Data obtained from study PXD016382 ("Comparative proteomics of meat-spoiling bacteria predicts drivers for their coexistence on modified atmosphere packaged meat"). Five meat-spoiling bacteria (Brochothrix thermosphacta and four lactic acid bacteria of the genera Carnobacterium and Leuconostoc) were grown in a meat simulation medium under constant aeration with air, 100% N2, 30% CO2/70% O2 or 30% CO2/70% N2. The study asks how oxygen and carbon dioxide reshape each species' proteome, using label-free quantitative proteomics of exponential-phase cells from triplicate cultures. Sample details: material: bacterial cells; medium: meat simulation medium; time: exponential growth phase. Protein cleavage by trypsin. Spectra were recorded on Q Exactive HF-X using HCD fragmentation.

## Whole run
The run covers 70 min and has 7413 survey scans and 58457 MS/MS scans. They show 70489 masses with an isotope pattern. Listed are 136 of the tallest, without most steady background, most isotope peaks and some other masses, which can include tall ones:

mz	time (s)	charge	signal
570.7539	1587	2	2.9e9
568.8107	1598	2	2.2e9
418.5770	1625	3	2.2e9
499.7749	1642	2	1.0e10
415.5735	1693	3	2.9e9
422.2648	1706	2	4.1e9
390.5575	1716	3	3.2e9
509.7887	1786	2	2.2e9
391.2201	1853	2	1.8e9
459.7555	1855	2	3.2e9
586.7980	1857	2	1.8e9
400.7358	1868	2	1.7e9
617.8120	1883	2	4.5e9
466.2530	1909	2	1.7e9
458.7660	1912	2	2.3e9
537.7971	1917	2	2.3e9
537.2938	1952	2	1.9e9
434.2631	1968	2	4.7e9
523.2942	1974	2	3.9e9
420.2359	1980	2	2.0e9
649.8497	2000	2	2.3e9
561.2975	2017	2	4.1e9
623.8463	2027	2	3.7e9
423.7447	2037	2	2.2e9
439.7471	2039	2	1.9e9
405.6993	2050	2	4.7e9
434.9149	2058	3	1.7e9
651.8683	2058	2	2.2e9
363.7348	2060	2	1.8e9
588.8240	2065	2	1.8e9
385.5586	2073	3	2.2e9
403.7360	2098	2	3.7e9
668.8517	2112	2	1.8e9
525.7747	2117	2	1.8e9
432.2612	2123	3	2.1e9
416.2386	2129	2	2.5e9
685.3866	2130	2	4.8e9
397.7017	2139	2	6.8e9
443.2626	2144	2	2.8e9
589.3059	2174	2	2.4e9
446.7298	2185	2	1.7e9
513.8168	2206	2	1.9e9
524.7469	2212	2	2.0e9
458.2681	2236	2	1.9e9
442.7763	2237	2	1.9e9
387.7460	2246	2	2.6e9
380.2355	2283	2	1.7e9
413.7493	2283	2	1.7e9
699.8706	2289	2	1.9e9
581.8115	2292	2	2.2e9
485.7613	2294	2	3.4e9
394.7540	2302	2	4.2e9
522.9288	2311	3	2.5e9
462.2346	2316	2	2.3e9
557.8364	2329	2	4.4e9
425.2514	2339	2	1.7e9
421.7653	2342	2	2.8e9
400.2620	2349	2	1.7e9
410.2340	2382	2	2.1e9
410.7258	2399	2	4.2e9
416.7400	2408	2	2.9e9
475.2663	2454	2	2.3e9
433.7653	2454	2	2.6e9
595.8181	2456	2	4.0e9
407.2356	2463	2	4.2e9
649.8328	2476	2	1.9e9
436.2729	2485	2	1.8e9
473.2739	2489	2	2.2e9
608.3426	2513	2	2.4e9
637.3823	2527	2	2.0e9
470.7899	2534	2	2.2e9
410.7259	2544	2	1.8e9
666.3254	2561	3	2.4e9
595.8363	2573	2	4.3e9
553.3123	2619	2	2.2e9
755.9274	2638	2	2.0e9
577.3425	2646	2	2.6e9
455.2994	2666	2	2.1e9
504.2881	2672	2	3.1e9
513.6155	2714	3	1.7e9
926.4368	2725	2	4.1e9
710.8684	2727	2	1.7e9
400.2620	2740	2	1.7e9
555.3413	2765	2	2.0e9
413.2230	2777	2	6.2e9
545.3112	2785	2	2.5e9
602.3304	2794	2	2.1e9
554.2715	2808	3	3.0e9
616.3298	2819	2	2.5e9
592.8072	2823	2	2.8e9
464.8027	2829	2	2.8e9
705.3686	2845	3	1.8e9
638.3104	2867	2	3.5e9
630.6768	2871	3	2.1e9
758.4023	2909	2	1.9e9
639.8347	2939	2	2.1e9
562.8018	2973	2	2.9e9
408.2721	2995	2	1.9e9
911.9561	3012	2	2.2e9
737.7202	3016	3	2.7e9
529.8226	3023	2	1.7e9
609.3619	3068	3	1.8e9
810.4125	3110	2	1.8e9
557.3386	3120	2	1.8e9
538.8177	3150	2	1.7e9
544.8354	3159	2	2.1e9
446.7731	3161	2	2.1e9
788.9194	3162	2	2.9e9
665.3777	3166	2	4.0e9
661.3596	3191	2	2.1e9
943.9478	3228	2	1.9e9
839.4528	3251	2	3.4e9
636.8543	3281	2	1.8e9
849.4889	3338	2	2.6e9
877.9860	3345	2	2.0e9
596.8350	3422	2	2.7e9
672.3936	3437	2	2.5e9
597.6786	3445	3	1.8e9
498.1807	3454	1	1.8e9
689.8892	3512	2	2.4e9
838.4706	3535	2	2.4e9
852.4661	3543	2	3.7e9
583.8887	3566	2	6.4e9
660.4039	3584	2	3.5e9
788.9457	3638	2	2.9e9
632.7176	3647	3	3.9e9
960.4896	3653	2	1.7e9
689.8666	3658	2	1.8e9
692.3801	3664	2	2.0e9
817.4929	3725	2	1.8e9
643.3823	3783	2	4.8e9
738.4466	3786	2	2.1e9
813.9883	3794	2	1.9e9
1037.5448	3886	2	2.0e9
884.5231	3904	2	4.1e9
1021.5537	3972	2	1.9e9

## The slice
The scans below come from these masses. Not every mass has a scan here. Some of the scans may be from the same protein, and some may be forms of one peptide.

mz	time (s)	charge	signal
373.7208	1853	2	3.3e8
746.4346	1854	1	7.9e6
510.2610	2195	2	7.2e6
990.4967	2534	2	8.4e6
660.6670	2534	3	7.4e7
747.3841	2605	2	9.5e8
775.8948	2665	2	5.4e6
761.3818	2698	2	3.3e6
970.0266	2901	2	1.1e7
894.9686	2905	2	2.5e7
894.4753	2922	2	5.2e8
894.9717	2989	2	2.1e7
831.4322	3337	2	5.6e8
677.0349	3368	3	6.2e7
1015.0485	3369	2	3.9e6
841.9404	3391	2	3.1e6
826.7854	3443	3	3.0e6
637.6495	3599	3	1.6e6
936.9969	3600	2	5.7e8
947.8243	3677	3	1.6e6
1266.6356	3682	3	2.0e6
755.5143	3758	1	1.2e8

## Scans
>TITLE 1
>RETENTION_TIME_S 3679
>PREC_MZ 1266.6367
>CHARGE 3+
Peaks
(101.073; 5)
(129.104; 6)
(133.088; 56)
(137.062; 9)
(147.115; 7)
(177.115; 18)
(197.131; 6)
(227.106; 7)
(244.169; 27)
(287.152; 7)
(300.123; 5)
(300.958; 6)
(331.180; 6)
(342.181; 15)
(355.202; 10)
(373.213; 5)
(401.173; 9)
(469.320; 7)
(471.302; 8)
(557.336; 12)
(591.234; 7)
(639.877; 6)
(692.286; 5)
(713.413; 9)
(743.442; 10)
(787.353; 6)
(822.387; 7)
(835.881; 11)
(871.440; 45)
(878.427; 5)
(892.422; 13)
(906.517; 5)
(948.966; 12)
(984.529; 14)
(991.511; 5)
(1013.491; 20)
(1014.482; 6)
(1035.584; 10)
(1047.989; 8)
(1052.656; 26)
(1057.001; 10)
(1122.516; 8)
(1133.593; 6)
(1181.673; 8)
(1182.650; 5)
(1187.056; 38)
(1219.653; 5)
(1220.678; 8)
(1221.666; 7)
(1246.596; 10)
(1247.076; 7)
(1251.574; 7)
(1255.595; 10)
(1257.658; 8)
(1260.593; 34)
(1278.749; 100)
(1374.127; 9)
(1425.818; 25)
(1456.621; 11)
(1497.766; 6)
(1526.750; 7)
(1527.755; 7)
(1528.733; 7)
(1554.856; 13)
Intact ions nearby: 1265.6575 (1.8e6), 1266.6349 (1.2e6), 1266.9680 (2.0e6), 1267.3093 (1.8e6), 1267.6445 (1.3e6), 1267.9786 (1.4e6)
Fragment matches: 147.115: y(1) +K | 244.169: y(2) +P | 373.213: y(3) +E | 557.336: y(5) +AI | 743.442: y(7) +SV | 1052.656: y(10) +PVI | 1278.749: y(12) +PE | 639.877: y(12)^2 | 1425.818: y(13) +F | 713.413: y(13)^2 | 1554.856: y(14) +E | 591.234: b(6) | 692.286: b(7) +T | 835.881: b(15)^2 | 892.422: b(16)^2 +I | 948.966: b(17)^2 +L | 1013.491: b(18)^2 +E | 1057.001: b(19)^2 +S | 1122.516: b(20)^2 +M | 1187.056: b(21)^2 +E | 1260.593: b(22)^2 +F | 129.104: y(1)-H2O | 355.202: y(3)-H2O | 300.123: b(3)-H2O | 401.173: b(4)-H2O | 787.353: b(8)-H2O | 1456.621: b(13)-H2O | 1047.989: b(19)-H2O^2 | 1251.574: b(22)-H2O^2 | 197.131: internal-PV | 227.106: internal-PE
Call: N[Deamidated]TTTGDTLC[Carbamidomethyl]DEKHPVILESMEFPEPVISVAIEPK
Confidence in the match: strong
Close rivals: none close

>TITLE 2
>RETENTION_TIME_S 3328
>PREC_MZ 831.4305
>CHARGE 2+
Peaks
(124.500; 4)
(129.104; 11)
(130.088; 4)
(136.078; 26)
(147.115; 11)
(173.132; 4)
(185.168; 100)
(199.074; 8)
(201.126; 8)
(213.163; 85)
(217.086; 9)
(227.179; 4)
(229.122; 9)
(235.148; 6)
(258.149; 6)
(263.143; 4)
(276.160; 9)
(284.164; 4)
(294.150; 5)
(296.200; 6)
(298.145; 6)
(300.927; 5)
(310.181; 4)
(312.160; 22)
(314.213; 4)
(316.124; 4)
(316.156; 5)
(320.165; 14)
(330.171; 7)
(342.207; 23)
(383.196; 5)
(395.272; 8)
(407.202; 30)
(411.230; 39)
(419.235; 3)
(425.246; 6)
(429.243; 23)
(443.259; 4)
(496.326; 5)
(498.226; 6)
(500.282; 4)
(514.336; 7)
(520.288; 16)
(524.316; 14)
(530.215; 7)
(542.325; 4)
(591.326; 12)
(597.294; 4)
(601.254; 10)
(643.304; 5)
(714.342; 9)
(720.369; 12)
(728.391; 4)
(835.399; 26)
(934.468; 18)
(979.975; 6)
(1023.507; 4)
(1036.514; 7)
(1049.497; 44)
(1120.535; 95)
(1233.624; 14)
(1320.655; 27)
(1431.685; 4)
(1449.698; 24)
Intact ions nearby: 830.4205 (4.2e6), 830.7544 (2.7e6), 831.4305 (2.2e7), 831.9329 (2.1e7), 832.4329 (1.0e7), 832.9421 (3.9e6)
Fragment matches: 147.115: y(1) +K | 276.160: y(2) +E | 407.202: y(3) +M | 520.288: y(4) +I | 591.326: y(5) +A | 720.369: y(6) +E | 835.399: y(7) +D | 934.468: y(8) +V | 1049.497: y(9) +D | 1120.535: y(10) +A | 1233.624: y(11) +I | 1320.655: y(12) +S | 1449.698: y(13) +E | 213.163: b(2) +LV | 342.207: b(3) +E | 429.243: b(4) +S | 542.325: b(5) +I | 728.391: b(7) +AD | 129.104: y(1)-H2O | 130.088: y(1)-NH3 | 258.149: y(2)-H2O | 1431.685: y(13)-H2O | 411.230: b(4)-H2O | 524.316: b(5)-H2O | 185.168: a(2) | 314.213: a(3) | 173.132: internal-SI-CO | 199.074: internal-ES-H2O | 201.126: internal-SI | 217.086: internal-ES | 229.122: internal-VE | 298.145: internal-VES-H2O | 312.160: internal-ESI-H2O | 316.156: internal-VES | 330.171: internal-ESI
Call: LVESIADVDEAIMEK
Confidence in the match: very strong
Close rivals: none close

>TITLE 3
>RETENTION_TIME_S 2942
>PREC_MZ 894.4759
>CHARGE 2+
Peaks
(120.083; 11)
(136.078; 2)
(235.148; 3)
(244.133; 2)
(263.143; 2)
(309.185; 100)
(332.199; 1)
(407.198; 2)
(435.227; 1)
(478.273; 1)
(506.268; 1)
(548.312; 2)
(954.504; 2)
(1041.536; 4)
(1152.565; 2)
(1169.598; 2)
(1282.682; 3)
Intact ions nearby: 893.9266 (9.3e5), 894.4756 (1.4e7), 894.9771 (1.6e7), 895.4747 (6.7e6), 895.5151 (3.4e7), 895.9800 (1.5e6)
Fragment matches: 435.227: y(4) | 548.312: y(5) +L | 954.504: y(9) | 1041.536: y(10) +S | 1169.598: y(11) +Q | 1282.682: y(12) +L | 263.143: b(2) +VY | 407.198: b(4) +SG | 506.268: b(5) +V | 1152.565: y(11)-NH3 | 235.148: a(2) | 478.273: a(5) | 136.078: immonium Y
Call: VYSGVLQSGSYVLNSSK
Confidence in the match: very strong
Close rivals: none close

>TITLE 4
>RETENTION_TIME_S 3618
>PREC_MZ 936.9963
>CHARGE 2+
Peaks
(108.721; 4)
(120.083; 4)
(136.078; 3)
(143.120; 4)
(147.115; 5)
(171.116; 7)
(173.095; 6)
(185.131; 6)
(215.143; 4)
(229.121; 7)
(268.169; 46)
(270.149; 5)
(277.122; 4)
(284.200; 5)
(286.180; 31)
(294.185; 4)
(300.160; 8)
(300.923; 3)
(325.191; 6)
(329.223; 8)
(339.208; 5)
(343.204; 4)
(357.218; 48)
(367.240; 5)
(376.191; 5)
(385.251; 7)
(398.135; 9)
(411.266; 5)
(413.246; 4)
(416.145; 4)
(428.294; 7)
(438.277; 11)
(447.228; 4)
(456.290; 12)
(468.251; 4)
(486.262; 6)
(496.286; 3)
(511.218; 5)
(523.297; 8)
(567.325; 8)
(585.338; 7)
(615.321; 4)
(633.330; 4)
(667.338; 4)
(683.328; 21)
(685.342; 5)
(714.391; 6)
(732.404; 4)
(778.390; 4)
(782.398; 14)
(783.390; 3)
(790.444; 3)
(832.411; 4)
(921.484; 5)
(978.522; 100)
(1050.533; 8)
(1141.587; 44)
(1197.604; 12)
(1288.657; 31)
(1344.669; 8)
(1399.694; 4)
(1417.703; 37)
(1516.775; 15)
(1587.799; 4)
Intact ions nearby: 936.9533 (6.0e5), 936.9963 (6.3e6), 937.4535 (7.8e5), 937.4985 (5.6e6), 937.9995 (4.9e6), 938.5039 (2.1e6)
Fragment matches: 147.115: y(1) +K | 294.185: y(2) +F | 523.297: y(5) +GTA | 683.328: y(6) +C[Carbamidomethyl] | 782.398: y(7) +V | 978.522: y(9) +PV | 1141.587: y(10) +Y | 1288.657: y(11) +F | 1417.703: y(12) +E | 1516.775: y(13) +V | 1587.799: y(14) +A | 173.095: b(2) +AT | 286.180: b(3) +L | 357.218: b(4) +A | 456.290: b(5) +V | 585.338: b(6) +E | 732.404: b(7) +F | 1399.694: y(12)-H2O | 268.169: b(3)-H2O | 339.208: b(4)-H2O | 438.277: b(5)-H2O | 567.325: b(6)-H2O | 714.391: b(7)-H2O | 329.223: a(4) | 428.294: a(5) | 143.120: internal-AV-CO | 171.116: internal-AV | 185.131: internal-LA | 215.143: internal-TL | 229.121: internal-VE | 277.122: internal-EF | 284.200: internal-LAV | 300.160: internal-AVE | 376.191: internal-VEF | 385.251: internal-TLAV | 413.246: internal-LAVE | 447.228: internal-AVEF | 120.083: immonium F | 136.078: immonium Y
Call: ATLAVEFYPVVC[Carbamidomethyl]GTAFK
Confidence in the match: very strong
Close rivals: none close

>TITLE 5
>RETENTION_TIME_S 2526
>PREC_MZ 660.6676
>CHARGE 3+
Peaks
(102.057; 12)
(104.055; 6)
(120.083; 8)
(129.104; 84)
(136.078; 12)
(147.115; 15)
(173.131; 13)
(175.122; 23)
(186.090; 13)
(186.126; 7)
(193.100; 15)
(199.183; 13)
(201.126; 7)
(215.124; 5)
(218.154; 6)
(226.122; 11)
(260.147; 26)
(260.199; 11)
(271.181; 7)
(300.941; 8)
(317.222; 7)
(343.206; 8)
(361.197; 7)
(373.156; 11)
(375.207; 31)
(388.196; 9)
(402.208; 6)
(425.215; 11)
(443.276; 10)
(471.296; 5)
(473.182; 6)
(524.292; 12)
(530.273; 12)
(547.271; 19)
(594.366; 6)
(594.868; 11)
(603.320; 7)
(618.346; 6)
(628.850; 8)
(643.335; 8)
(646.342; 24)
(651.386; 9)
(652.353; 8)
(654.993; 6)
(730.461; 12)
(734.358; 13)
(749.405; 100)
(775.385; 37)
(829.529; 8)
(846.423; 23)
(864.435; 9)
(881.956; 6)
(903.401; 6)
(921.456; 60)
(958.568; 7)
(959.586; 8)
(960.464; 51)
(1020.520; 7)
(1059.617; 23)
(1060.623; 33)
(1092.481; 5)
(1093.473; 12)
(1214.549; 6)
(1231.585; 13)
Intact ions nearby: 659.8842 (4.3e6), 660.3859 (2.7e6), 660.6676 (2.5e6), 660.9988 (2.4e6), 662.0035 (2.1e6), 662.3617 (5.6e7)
Fragment matches: 175.122: y(1) +R | 524.292: y(4) +VSY | 652.353: y(5) +Q | 749.405: y(6) +P | 375.207: y(6)^2 | 864.435: y(7) +D | 921.456: y(8) +G | 1020.520: y(9) +V | 547.271: b(4) | 646.342: b(5) +V | 775.385: b(6) +E | 388.196: b(6)^2 | 846.423: b(7) +A | 960.464: b(8) +N | 530.273: b(9)^2 +V | 1231.585: b(11) +GD | 618.346: a(5) | 654.993: precursor-NH3^3 | 186.090: internal-AN | 226.122: internal-PQ | 102.057: immonium E | 120.083: immonium F | 136.078: immonium Y
Call: REFNVEANVGDPQVSYR
Confidence in the match: very strong
Close rivals: none close
Likely interfering peptide: MKTEVSQLAALK (2+), giving 147.115: y(1) | 260.147: b(2) | 260.199: y(2) | 361.197: b(3) | 730.461: y(7) | 829.529: y(8) | 958.568: y(9) | 1059.617: y(10)

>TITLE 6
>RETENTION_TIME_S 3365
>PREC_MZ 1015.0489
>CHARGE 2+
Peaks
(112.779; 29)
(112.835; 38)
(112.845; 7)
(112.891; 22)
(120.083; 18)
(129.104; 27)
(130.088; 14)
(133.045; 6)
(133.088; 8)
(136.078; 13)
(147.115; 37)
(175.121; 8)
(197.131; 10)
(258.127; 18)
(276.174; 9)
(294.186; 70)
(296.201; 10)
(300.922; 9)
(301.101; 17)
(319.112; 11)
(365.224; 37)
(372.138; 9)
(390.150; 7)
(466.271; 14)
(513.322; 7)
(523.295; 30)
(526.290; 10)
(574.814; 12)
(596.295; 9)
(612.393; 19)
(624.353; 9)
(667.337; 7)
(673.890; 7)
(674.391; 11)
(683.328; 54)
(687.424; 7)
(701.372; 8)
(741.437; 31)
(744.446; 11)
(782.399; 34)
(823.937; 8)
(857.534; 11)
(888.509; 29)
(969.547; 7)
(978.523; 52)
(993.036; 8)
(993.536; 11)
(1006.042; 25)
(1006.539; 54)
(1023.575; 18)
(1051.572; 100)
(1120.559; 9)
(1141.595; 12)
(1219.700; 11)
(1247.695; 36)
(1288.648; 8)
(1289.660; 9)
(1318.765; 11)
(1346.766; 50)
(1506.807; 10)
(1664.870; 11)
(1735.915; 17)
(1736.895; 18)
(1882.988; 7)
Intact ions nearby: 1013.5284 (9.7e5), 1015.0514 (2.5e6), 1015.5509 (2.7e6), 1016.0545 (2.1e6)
Against scan 4, the neutral mass is about 156.11 Da heavier. The peaks in common include scan 4's y(1), y(2), y(5), y(6), y(7), y(9), y(10) and y(11). Moved by the same mass: scan 4's b(4) to 513.322 (b(5) here), b(5) to 612.393 (b(6) here), b(6) to 741.437 (b(7) here), b(7) to 888.509 (b(8) here).
Fragment matches: 147.115: y(1) +K | 294.186: y(2) +F | 365.224: y(3) +A | 466.271: y(4) +T | 523.295: y(5) +G | 683.328: y(6) +C[Carbamidomethyl] | 782.399: y(7) +V | 978.523: y(9) +PV | 1141.595: y(10) +Y | 1288.648: y(11) +F | 513.322: b(5) | 612.393: b(6) +V | 741.437: b(7) +E | 888.509: b(8) +F | 1051.572: b(9) +Y | 526.290: b(9)^2 | 574.814: b(10)^2 +P | 1247.695: b(11) +V | 624.353: b(11)^2 | 1346.766: b(12) +V | 673.890: b(12)^2 | 1506.807: b(13) +C[Carbamidomethyl] | 1664.870: b(15) +GT | 1735.915: b(16) +A | 1882.988: b(17) +F | 129.104: y(1)-H2O | 130.088: y(1)-NH3 | 276.174: y(2)-H2O | 823.937: b(15)-H2O^2 | 1023.575: a(9) | 1219.700: a(11) | 1318.765: a(12) | 1006.042: precursor-H2O^2 | 1006.539: precursor-NH3^2 | 197.131: internal-PV | 296.201: internal-PVV | 301.101: internal-C[Carbamidomethyl]GT-H2O | 319.112: internal-C[Carbamidomethyl]GT | 390.150: internal-C[Carbamidomethyl]GTA | 120.083: immonium F | 133.045: immonium C(cam) | 136.078: immonium Y | 674.391: b(12)^2+i | 1289.660: y(11)+i
Call: RATLAVEFYPVVC[Carbamidomethyl]GTAFK
Confidence in the match: very strong
Close rivals: none close

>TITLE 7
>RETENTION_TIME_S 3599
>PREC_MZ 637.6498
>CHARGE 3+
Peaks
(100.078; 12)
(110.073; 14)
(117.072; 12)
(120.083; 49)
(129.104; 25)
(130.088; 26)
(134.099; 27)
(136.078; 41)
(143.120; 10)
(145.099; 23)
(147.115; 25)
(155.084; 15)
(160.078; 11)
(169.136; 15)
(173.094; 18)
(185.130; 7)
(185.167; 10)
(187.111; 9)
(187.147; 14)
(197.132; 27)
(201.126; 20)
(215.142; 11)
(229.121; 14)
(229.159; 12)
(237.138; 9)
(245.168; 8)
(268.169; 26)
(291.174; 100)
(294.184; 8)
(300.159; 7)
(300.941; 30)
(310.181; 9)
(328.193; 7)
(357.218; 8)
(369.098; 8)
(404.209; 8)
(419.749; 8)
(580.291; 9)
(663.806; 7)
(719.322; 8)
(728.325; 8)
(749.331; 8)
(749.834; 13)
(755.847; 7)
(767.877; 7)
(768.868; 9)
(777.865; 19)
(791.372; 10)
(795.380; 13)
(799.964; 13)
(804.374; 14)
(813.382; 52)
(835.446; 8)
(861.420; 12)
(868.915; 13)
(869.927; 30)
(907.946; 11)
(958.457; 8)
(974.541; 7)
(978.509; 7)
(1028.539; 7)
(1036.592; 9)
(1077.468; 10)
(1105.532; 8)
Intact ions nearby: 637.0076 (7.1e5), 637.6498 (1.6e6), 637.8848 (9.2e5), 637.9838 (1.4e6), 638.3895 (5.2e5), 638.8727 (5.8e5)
Fragment matches: 147.115: y(1) +K | 294.184: y(2) +F | 978.509: y(9) | 728.325: y(12)^2 +E[Cation:Ca]FY | 777.865: y(13)^2 +V | 813.382: y(14)^2 +A | 869.927: y(15)^2 +L | 173.094: b(2) +AT | 357.218: b(4) +LA | 129.104: y(1)-H2O | 130.088: y(1)-NH3 | 719.322: y(12)-H2O^2 | 768.868: y(13)-H2O^2 | 804.374: y(14)-H2O^2 | 861.420: y(15)-NH3^2 | 155.084: b(2)-H2O | 268.169: b(3)-H2O | 145.099: a(2) | 120.083: immonium F | 136.078: immonium Y
Call: ATLAVEFYPVVC[Carbamidomethyl]GTAFK and a calcium ion in place of two protons (+37.947 Da), position not fixed by the fragments
Confidence in the match: weak
Close rivals: none close

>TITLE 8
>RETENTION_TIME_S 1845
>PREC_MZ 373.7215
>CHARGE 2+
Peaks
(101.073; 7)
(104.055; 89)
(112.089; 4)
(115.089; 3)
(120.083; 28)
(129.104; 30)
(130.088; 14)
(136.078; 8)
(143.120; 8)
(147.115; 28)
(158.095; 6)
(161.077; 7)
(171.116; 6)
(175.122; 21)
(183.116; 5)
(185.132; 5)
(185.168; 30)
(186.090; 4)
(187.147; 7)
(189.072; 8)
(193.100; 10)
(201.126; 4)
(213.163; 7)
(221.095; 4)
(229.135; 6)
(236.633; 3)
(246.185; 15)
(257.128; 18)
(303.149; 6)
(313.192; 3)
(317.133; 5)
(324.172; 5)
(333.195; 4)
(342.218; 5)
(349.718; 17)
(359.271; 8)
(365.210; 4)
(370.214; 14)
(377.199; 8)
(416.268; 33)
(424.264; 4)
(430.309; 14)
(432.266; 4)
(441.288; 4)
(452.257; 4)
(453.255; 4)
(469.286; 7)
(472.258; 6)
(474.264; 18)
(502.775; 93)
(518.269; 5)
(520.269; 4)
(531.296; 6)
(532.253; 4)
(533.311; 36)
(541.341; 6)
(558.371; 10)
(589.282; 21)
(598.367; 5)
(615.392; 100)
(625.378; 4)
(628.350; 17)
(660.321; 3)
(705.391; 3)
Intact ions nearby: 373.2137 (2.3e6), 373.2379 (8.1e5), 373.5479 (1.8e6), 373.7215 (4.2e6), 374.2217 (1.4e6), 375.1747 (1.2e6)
Fragment matches: 147.115: y(1) +K | 246.185: y(2) +V | 359.271: y(3) +L | 430.309: y(4) +A | 558.371: y(5) +Q | 615.392: y(6) +G | 189.072: b(2) +MG | 317.133: b(3) +Q | 129.104: y(1)-H2O | 130.088: y(1)-NH3 | 541.341: y(5)-NH3 | 598.367: y(6)-NH3 | 161.077: a(2) | 365.210: precursor-NH3^2 | 257.128: internal-GQA | 313.192: internal-QAL | 370.214: internal-GQAL | 101.073: immonium Q | 104.055: immonium M
Call: MGQALVK
Confidence in the match: very strong
Close rivals: none close

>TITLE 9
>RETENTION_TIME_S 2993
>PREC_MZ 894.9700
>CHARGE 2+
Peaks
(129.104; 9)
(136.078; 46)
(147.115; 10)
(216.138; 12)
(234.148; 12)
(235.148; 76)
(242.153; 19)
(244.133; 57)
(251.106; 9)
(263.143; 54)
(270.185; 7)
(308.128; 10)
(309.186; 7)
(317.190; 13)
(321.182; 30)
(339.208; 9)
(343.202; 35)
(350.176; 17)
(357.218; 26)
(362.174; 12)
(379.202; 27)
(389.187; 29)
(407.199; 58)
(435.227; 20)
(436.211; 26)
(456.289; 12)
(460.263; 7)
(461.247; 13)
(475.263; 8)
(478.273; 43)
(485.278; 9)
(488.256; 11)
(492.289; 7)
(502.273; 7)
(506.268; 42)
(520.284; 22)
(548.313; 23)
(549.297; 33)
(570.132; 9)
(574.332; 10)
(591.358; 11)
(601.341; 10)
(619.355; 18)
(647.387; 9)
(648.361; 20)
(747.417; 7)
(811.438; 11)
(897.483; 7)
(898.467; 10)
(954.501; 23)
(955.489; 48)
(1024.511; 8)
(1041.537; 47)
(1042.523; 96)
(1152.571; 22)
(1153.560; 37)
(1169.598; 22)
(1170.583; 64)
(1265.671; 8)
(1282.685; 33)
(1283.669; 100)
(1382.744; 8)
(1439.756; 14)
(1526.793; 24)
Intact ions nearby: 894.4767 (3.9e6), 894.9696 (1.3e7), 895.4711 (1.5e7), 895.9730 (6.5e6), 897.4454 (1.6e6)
Relative to scan 3, this peptide measures about 0.99 Da heavier. The peaks in common include that scan's b(2), b(4) and b(5). Moved by the same mass: scan 3's y(4) to 436.211, y(5) to 549.297, y(9) to 955.489, y(10) to 1042.523, y(11) to 1170.583.
Fragment matches: 147.115: y(1) +K | 234.148: y(2) +S | 321.182: y(3) +S | 436.211: y(4) +N[Deamidated] | 549.297: y(5) +L | 648.361: y(6) +V | 811.438: y(7) +Y | 898.467: y(8) +S | 955.489: y(9) +G | 1042.523: y(10) +S | 1170.583: y(11) +Q | 1283.669: y(12) +L | 1382.744: y(13) +V | 1439.756: y(14) +G | 1526.793: y(15) +S | 263.143: b(2) +VY | 350.176: b(3) +S | 407.199: b(4) +G | 506.268: b(5) +V | 619.355: b(6) +L | 747.417: b(7) +Q | 129.104: y(1)-H2O | 216.138: y(2)-H2O | 1024.511: y(10)-H2O | 1152.571: y(11)-H2O | 1153.560: y(11)-NH3 | 389.187: b(4)-H2O | 488.256: b(5)-H2O | 601.341: b(6)-H2O | 235.148: a(2) | 379.202: a(4) | 478.273: a(5) | 591.358: a(6) | 242.153: internal-LQ | 244.133: internal-SGV | 251.106: internal-YS | 270.185: internal-GVL | 308.128: internal-YSG | 357.218: internal-SGVL | 136.078: immonium Y
Call: VYSGVLQSGSYVLN[Deamidated]SSK
Confidence in the match: strong
Close rivals: none close

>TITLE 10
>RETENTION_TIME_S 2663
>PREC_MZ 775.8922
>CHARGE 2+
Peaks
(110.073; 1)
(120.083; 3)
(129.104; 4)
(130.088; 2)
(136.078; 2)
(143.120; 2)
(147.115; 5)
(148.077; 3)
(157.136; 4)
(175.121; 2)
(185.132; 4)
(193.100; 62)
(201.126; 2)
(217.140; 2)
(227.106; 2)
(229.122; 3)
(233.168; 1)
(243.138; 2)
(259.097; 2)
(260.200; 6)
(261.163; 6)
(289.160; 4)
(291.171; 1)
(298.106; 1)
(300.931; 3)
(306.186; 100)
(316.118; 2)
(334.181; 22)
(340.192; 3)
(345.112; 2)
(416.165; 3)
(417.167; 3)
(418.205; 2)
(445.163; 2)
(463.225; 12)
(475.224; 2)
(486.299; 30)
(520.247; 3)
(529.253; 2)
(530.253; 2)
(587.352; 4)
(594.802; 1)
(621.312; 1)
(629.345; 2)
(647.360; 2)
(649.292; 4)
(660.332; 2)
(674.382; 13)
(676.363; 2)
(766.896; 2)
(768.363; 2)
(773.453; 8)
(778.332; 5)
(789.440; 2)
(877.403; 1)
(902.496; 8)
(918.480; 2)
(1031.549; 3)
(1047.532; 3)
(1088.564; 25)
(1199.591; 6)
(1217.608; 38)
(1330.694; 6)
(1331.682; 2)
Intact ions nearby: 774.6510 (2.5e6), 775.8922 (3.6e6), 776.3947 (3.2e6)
Fragment matches: 147.115: y(1) +K | 260.200: y(2) +L | 486.299: y(4) +PE | 587.352: y(5) +T | 674.382: y(6) +S | 773.453: y(7) +V | 902.496: y(8) +E | 1031.549: y(9) +E | 1088.564: y(10) +G | 1217.608: y(11) +E | 1330.694: y(12) +L | 334.181: b(2) +[Carbamidomethyl]-YL | 463.225: b(3) +E | 520.247: b(4) +G | 649.292: b(5) +E | 778.332: b(6) +E | 877.403: b(7) +V | 129.104: y(1)-H2O | 130.088: y(1)-NH3 | 1199.591: y(11)-H2O | 193.100: a(1) | 306.186: a(2) | 766.896: precursor-H2O^2 | 201.126: internal-EV-CO | 227.106: internal-PE | 229.122: internal-EV | 243.138: internal-LE | 259.097: internal-EE | 298.106: internal-EGE-H2O | 316.118: internal-EGE | 340.192: internal-PEL | 445.163: internal-EGEE | 136.078: immonium Y
Call: [Carbamidomethyl]-YLEGEEVSTPELK
Confidence in the match: moderate
Close rivals: none close

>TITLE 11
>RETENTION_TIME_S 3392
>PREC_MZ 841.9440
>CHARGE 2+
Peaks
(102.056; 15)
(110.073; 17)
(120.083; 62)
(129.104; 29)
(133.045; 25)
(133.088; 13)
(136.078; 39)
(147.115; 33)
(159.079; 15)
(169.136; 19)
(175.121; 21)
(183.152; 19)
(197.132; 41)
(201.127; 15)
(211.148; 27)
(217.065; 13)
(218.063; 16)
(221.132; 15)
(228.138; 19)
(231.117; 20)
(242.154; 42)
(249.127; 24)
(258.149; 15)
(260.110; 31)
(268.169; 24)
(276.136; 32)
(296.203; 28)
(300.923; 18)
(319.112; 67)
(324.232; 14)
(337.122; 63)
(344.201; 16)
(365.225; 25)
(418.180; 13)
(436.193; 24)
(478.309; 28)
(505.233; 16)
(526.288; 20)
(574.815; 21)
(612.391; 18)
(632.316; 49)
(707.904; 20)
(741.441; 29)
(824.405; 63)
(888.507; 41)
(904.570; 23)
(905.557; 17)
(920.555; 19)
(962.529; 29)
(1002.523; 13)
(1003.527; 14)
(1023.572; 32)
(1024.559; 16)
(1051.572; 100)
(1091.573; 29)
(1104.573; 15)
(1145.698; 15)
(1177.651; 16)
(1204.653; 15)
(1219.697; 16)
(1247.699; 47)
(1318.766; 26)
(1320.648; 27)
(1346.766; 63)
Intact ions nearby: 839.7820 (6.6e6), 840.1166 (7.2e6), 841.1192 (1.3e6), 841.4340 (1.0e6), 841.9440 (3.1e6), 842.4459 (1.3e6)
Compared with scan 6, this peptide measures about 346.21 Da lighter. Recurring here: that scan's b(6), b(7), b(8), b(9), b(9)^2, b(10)^2, b(11) and b(12). Shifted by that mass: that scan's y(6) to 337.122 (y(3) here), y(7) to 436.193 (y(4) here), y(9) to 632.316 (y(6) here).
Fragment matches: 337.122: y(3) +C[Carbamidomethyl]GT | 436.193: y(4) +V | 632.316: y(6) +PV | 612.391: b(6) | 741.441: b(7) +E | 888.507: b(8) +F | 1051.572: b(9) +Y | 526.288: b(9)^2 | 574.815: b(10)^2 +P | 1247.699: b(11) +V | 1346.766: b(12) +V | 102.056: y(1)-H2O | 159.079: y(2)-H2O | 319.112: y(3)-H2O | 418.180: y(4)-H2O | 1023.572: a(9) | 1219.697: a(11) | 1318.766: a(12) | 296.203: internal-PVV | 120.083: immonium F | 133.045: immonium C(cam) | 136.078: immonium Y
Call: RATLAVEFYPVVC[Carbamidomethyl]GT
Confidence in the match: strong
Close rivals: none close

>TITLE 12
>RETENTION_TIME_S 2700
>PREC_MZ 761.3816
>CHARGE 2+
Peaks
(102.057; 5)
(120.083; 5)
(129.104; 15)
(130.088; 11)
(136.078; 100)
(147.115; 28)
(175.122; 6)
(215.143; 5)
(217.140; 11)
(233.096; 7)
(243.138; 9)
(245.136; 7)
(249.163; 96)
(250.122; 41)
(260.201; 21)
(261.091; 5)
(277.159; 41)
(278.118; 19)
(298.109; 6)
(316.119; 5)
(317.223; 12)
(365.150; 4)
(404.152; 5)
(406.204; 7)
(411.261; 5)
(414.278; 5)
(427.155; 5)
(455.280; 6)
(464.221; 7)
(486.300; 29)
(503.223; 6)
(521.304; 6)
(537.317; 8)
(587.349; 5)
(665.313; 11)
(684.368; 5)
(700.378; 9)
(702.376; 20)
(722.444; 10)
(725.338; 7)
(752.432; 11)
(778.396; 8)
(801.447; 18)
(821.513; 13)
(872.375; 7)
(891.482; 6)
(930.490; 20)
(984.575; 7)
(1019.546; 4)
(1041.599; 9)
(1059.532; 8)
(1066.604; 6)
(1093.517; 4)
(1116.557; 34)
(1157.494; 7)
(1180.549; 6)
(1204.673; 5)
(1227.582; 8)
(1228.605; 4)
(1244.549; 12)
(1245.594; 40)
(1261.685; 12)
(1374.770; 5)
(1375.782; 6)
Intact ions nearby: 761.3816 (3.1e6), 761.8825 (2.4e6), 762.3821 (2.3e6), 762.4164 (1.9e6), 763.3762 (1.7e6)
Fragment matches: 147.115: y(1) +K | 260.201: y(2) +L | 486.300: y(4) +PE | 587.349: y(5) +T | 702.376: y(6) +S[Formyl] | 801.447: y(7) +V | 930.490: y(8) +E | 1059.532: y(9) +E | 1116.557: y(10) +G | 1245.594: y(11) +E | 277.159: b(2) +YL | 406.204: b(3) +E | 129.104: y(1)-H2O | 130.088: y(1)-NH3 | 684.368: y(6)-H2O | 1227.582: y(11)-H2O | 1244.549: b(11)-H2O | 249.163: a(2) | 215.143: internal-LE-CO | 243.138: internal-LE | 298.109: internal-EGE-H2O | 316.119: internal-EGE | 102.057: immonium E | 136.078: immonium Y
Call: YLEGEEVS[Formyl]TPELK
Confidence in the match: strong
Close rivals: none close

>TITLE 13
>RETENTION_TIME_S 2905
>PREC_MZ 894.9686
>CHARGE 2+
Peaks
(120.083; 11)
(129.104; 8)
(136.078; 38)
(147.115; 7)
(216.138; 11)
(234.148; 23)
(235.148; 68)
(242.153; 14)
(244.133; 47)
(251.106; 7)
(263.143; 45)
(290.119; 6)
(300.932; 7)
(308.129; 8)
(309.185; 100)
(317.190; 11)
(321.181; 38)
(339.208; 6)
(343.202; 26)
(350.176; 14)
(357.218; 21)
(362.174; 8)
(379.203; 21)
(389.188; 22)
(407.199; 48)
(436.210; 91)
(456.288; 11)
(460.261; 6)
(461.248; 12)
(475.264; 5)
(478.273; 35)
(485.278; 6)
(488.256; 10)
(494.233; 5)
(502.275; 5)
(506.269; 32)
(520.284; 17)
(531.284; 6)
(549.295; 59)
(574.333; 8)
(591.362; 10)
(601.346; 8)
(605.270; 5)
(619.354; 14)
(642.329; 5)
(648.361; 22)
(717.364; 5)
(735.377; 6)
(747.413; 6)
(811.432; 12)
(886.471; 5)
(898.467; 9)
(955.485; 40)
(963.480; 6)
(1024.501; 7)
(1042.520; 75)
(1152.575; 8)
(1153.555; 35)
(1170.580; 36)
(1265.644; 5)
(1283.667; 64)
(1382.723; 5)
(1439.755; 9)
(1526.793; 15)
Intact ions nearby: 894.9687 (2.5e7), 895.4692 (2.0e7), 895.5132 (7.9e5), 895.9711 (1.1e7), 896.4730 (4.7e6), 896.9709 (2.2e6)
The same precursor as scan 9. The peaks in common include scan 9's y(7), y(8), y(9), y(10), y(11), y(12), y(14) and y(15).
Fragment matches: 147.115: y(1) +K | 234.148: y(2) +S | 321.181: y(3) +S | 436.210: y(4) +N[Deamidated] | 549.295: y(5) +L | 648.361: y(6) +V | 811.432: y(7) +Y | 898.467: y(8) +S | 955.485: y(9) +G | 1042.520: y(10) +S | 1170.580: y(11) +Q | 1283.667: y(12) +L | 1439.755: y(14) +GV | 1526.793: y(15) +S | 263.143: b(2) +VY | 350.176: b(3) +S | 407.199: b(4) +G | 506.269: b(5) +V | 619.354: b(6) +L | 747.413: b(7) +Q | 129.104: y(1)-H2O | 216.138: y(2)-H2O | 531.284: y(5)-H2O | 1024.501: y(10)-H2O | 1152.575: y(11)-H2O | 1153.555: y(11)-NH3 | 1265.644: y(12)-H2O | 389.188: b(4)-H2O | 488.256: b(5)-H2O | 601.346: b(6)-H2O | 235.148: a(2) | 379.203: a(4) | 478.273: a(5) | 591.362: a(6) | 242.153: internal-LQ | 244.133: internal-SGV | 251.106: internal-YS | 290.119: internal-YSG-H2O | 308.129: internal-YSG | 357.218: internal-SGVL | 136.078: immonium Y
Call: VYSGVLQSGSYVLN[Deamidated]SSK
Confidence in the match: very strong
Close rivals: none close

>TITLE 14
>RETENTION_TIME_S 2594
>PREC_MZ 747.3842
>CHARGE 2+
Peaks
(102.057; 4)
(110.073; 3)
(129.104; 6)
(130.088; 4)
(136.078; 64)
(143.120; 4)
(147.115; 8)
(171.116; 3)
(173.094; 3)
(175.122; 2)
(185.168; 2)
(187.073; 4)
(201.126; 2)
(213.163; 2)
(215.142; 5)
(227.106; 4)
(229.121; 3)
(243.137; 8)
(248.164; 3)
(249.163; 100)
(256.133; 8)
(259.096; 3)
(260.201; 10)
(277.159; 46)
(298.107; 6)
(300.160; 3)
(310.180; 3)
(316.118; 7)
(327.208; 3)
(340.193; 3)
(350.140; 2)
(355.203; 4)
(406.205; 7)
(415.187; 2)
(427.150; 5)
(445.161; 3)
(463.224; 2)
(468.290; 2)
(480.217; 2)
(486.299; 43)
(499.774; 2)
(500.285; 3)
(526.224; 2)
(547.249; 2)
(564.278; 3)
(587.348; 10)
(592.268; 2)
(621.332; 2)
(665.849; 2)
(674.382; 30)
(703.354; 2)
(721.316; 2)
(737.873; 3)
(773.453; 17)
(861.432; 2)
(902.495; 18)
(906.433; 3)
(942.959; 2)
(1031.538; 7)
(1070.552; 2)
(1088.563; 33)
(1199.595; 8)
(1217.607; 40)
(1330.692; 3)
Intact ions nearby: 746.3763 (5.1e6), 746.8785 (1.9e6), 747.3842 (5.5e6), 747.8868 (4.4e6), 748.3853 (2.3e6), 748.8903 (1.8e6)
Relative to scan 12, this peptide measures about 27.99 Da lighter. Shared peaks include scan 12's b(2), b(3), y(1), y(2), y(4) and y(5). Shifted by that mass: that scan's y(6) to 674.382, y(7) to 773.453, y(8) to 902.495, y(9) to 1031.538, y(10) to 1088.563.
Fragment matches: 147.115: y(1) +K | 260.201: y(2) +L | 486.299: y(4) +PE | 587.348: y(5) +T | 674.382: y(6) +S | 773.453: y(7) +V | 902.495: y(8) +E | 1031.538: y(9) +E | 1088.563: y(10) +G | 1217.607: y(11) +E | 1330.692: y(12) +L | 665.849: y(12)^2 | 277.159: b(2) +YL | 406.205: b(3) +E | 463.224: b(4) +G | 592.268: b(5) +E | 721.316: b(6) +E | 129.104: y(1)-H2O | 130.088: y(1)-NH3 | 468.290: y(4)-H2O | 1070.552: y(10)-H2O | 1199.595: y(11)-H2O | 249.163: a(2) | 564.278: a(5) | 187.073: internal-EG | 201.126: internal-EV-CO | 215.142: internal-LE-CO | 227.106: internal-PE | 229.121: internal-EV | 243.137: internal-LE | 259.096: internal-EE | 298.107: internal-EGE-H2O | 300.160: internal-LEG | 316.118: internal-EGE | 340.193: internal-PEL | 415.187: internal-GEEV | 445.161: internal-EGEE | 102.057: immonium E | 136.078: immonium Y
Call: YLEGEEVSTPELK
Confidence in the match: very strong
Close rivals: none close

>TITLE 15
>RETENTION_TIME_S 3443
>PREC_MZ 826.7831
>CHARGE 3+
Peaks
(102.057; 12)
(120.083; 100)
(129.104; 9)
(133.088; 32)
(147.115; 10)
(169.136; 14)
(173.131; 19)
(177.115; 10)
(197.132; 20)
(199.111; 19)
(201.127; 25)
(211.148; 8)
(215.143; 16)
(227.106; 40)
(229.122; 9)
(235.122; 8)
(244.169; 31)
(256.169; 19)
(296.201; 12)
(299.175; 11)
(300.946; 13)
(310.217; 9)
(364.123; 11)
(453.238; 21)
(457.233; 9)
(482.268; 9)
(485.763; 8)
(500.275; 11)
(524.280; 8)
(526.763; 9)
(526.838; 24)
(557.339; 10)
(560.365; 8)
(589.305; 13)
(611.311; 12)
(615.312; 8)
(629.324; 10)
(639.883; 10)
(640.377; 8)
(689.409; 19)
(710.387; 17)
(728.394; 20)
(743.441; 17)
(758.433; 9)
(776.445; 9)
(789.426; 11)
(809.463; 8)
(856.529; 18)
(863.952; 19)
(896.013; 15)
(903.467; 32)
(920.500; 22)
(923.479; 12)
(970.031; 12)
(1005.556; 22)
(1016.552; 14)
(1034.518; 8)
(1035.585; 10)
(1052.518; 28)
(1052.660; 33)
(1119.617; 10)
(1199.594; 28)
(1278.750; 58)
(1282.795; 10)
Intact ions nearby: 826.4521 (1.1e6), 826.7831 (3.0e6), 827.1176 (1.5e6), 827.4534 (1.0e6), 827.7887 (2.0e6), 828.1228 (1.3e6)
Fragment matches: 147.115: y(1) +K | 244.169: y(2) +P | 557.339: y(5) +AIE | 743.441: y(7) +SV | 856.529: y(8) +I | 1052.660: y(10) +PV | 1278.750: y(12) +PE | 639.883: y(12)^2 | 235.122: b(2) +HP | 560.365: b(5) +VIL | 689.409: b(6) +E | 776.445: b(7) +S | 923.479: b(8) +M[Oxidation] | 1052.518: b(9) +E | 526.763: b(9)^2 | 1199.594: b(10) +F | 129.104: y(1)-H2O | 758.433: b(7)-H2O | 453.238: b(8)-H2O^2 | 1034.518: b(9)-H2O | 310.217: internal-PVI | 364.123: internal-ESM[Oxidation] | 102.057: immonium E | 120.083: immonium F
Call: HPVILESM[Oxidation]EFPEPVISVAIEPK as its M+1 isotope
Confidence in the match: very strong
Close rivals: none close

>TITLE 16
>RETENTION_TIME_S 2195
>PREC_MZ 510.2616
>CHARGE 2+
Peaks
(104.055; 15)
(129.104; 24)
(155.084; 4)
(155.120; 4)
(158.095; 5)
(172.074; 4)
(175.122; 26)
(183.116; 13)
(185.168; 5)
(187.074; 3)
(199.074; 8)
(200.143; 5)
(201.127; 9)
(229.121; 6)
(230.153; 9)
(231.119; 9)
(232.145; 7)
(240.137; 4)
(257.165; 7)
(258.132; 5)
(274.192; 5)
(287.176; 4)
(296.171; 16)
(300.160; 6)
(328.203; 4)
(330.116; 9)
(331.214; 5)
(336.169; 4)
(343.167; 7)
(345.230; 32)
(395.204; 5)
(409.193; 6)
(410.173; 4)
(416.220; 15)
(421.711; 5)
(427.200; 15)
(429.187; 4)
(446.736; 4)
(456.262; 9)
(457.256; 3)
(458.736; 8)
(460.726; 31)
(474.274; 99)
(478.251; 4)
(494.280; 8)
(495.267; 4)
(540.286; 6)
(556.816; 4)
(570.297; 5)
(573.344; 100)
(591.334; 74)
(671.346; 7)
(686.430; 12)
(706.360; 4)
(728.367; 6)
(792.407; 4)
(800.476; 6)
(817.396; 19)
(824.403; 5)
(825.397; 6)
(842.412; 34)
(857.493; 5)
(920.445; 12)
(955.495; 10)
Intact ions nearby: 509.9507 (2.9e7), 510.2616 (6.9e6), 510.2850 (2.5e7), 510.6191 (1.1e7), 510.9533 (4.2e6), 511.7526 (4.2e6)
Fragment matches: 175.122: y(1) +R | 232.145: y(2) +G | 331.214: y(3) +V | 494.280: y(4) +Y | 591.334: y(5) +P | 296.171: y(5)^2 | 706.360: y(6) +D | 395.204: y(7)^2 +T[Dehydrated] | 920.445: y(8) +M | 460.726: y(8)^2 | 231.119: b(2) +VM | 429.187: b(4) +T[Dehydrated]D | 158.095: y(1)-NH3 | 330.116: internal-MT[Dehydrated]D | 104.055: immonium M
Call: VMT[Dehydrated]DPYVGR
Confidence in the match: moderate
Close rivals: VMTD[Dehydrated]PYVGR (very weak)
Localization is not certain.

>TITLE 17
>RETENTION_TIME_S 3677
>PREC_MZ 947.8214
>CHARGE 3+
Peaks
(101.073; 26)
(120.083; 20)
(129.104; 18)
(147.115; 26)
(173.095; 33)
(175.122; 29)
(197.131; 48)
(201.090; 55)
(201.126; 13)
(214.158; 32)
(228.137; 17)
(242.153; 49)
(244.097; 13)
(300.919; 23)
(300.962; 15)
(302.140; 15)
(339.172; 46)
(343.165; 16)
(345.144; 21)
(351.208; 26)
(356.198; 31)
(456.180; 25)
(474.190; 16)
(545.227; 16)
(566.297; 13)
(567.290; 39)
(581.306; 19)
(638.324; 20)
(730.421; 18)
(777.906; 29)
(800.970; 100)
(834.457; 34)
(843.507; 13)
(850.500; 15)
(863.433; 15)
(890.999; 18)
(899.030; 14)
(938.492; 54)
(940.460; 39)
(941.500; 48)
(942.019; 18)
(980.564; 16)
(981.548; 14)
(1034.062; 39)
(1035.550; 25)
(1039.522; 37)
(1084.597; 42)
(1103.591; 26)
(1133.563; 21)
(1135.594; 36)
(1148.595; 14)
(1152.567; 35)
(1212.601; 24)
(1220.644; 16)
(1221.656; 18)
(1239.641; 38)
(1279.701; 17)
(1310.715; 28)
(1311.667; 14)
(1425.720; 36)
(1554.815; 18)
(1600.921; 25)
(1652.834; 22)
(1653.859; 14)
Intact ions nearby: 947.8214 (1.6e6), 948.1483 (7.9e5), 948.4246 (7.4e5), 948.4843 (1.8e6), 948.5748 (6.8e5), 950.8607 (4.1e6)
Fragment matches: 175.122: y(1) +R | 730.421: y(6) | 843.507: y(7) +L | 980.564: y(8) +H | 1279.701: y(11) +GEL | 1554.815: y(14) +SGM | 777.906: y(14)^2 | 834.457: y(15)^2 +I | 890.999: y(16)^2 +I | 1034.062: y(19)^2 +GQT | 1084.597: y(20)^2 +T | 201.090: b(2) +AE | 302.140: b(3) +T | 545.227: b(5) +DQ | 173.095: a(2) | 345.144: internal-TDQ | 474.190: internal-ETDQ | 101.073: immonium Q
Call: AETDQETGQTIISGMGELHLDIIVDR
Confidence in the match: very strong
Close rivals: none close

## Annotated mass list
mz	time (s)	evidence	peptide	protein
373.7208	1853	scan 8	MGQALVK	fusA
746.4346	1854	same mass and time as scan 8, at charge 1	MGQALVK	fusA
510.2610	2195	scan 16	VMT[Dehydrated]DPYVGR (site uncertain)	fusA
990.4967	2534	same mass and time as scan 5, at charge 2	REFNVEANVGDPQVSYR	fusA
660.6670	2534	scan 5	REFNVEANVGDPQVSYR	fusA
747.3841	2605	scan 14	YLEGEEVSTPELK	fusA
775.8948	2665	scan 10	[Carbamidomethyl]-YLEGEEVSTPELK (uncertain)	fusA, if the peptide is right
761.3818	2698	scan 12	YLEGEEVS[Formyl]TPELK	fusA
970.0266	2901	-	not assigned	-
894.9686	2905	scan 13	VYSGVLQSGSYVLN[Deamidated]SSK	fusA
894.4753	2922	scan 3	VYSGVLQSGSYVLNSSK	fusA
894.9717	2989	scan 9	VYSGVLQSGSYVLN[Deamidated]SSK	fusA
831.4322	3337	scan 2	LVESIADVDEAIMEK	fusA
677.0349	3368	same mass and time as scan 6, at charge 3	RATLAVEFYPVVC[Carbamidomethyl]GTAFK	fusA
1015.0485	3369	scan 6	RATLAVEFYPVVC[Carbamidomethyl]GTAFK	fusA
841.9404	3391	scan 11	RATLAVEFYPVVC[Carbamidomethyl]GT	fusA
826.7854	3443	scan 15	HPVILESM[Oxidation]EFPEPVISVAIEPK as its M+1 isotope	fusA
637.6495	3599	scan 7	ATLAVEFYPVVC[Carbamidomethyl]GTAFK plus a calcium ion in place of two protons (+37.947 Da), site not determined (only a guess)	fusA, if the peptide is right
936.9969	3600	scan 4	ATLAVEFYPVVC[Carbamidomethyl]GTAFK	fusA
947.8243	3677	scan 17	AETDQETGQTIISGMGELHLDIIVDR	fusA
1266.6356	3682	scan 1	N[Deamidated]TTTGDTLC[Carbamidomethyl]DEKHPVILESMEFPEPVISVAIEPK	fusA
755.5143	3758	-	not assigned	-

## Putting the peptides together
- Scans 1, 2, 3, 4, 5, 6, 8, 9, 11, 12, 13, 14, 15, 16 and 17: 12 peptides of Elongation factor G (fusA, A0A1D2JVD7). These scans cover residues 214-241, 246-263, 314-322, 328-344, 380-413, 421-427, 437-462 and 465-481 of its 691 residues. Scans 7 and 10 may belong here too.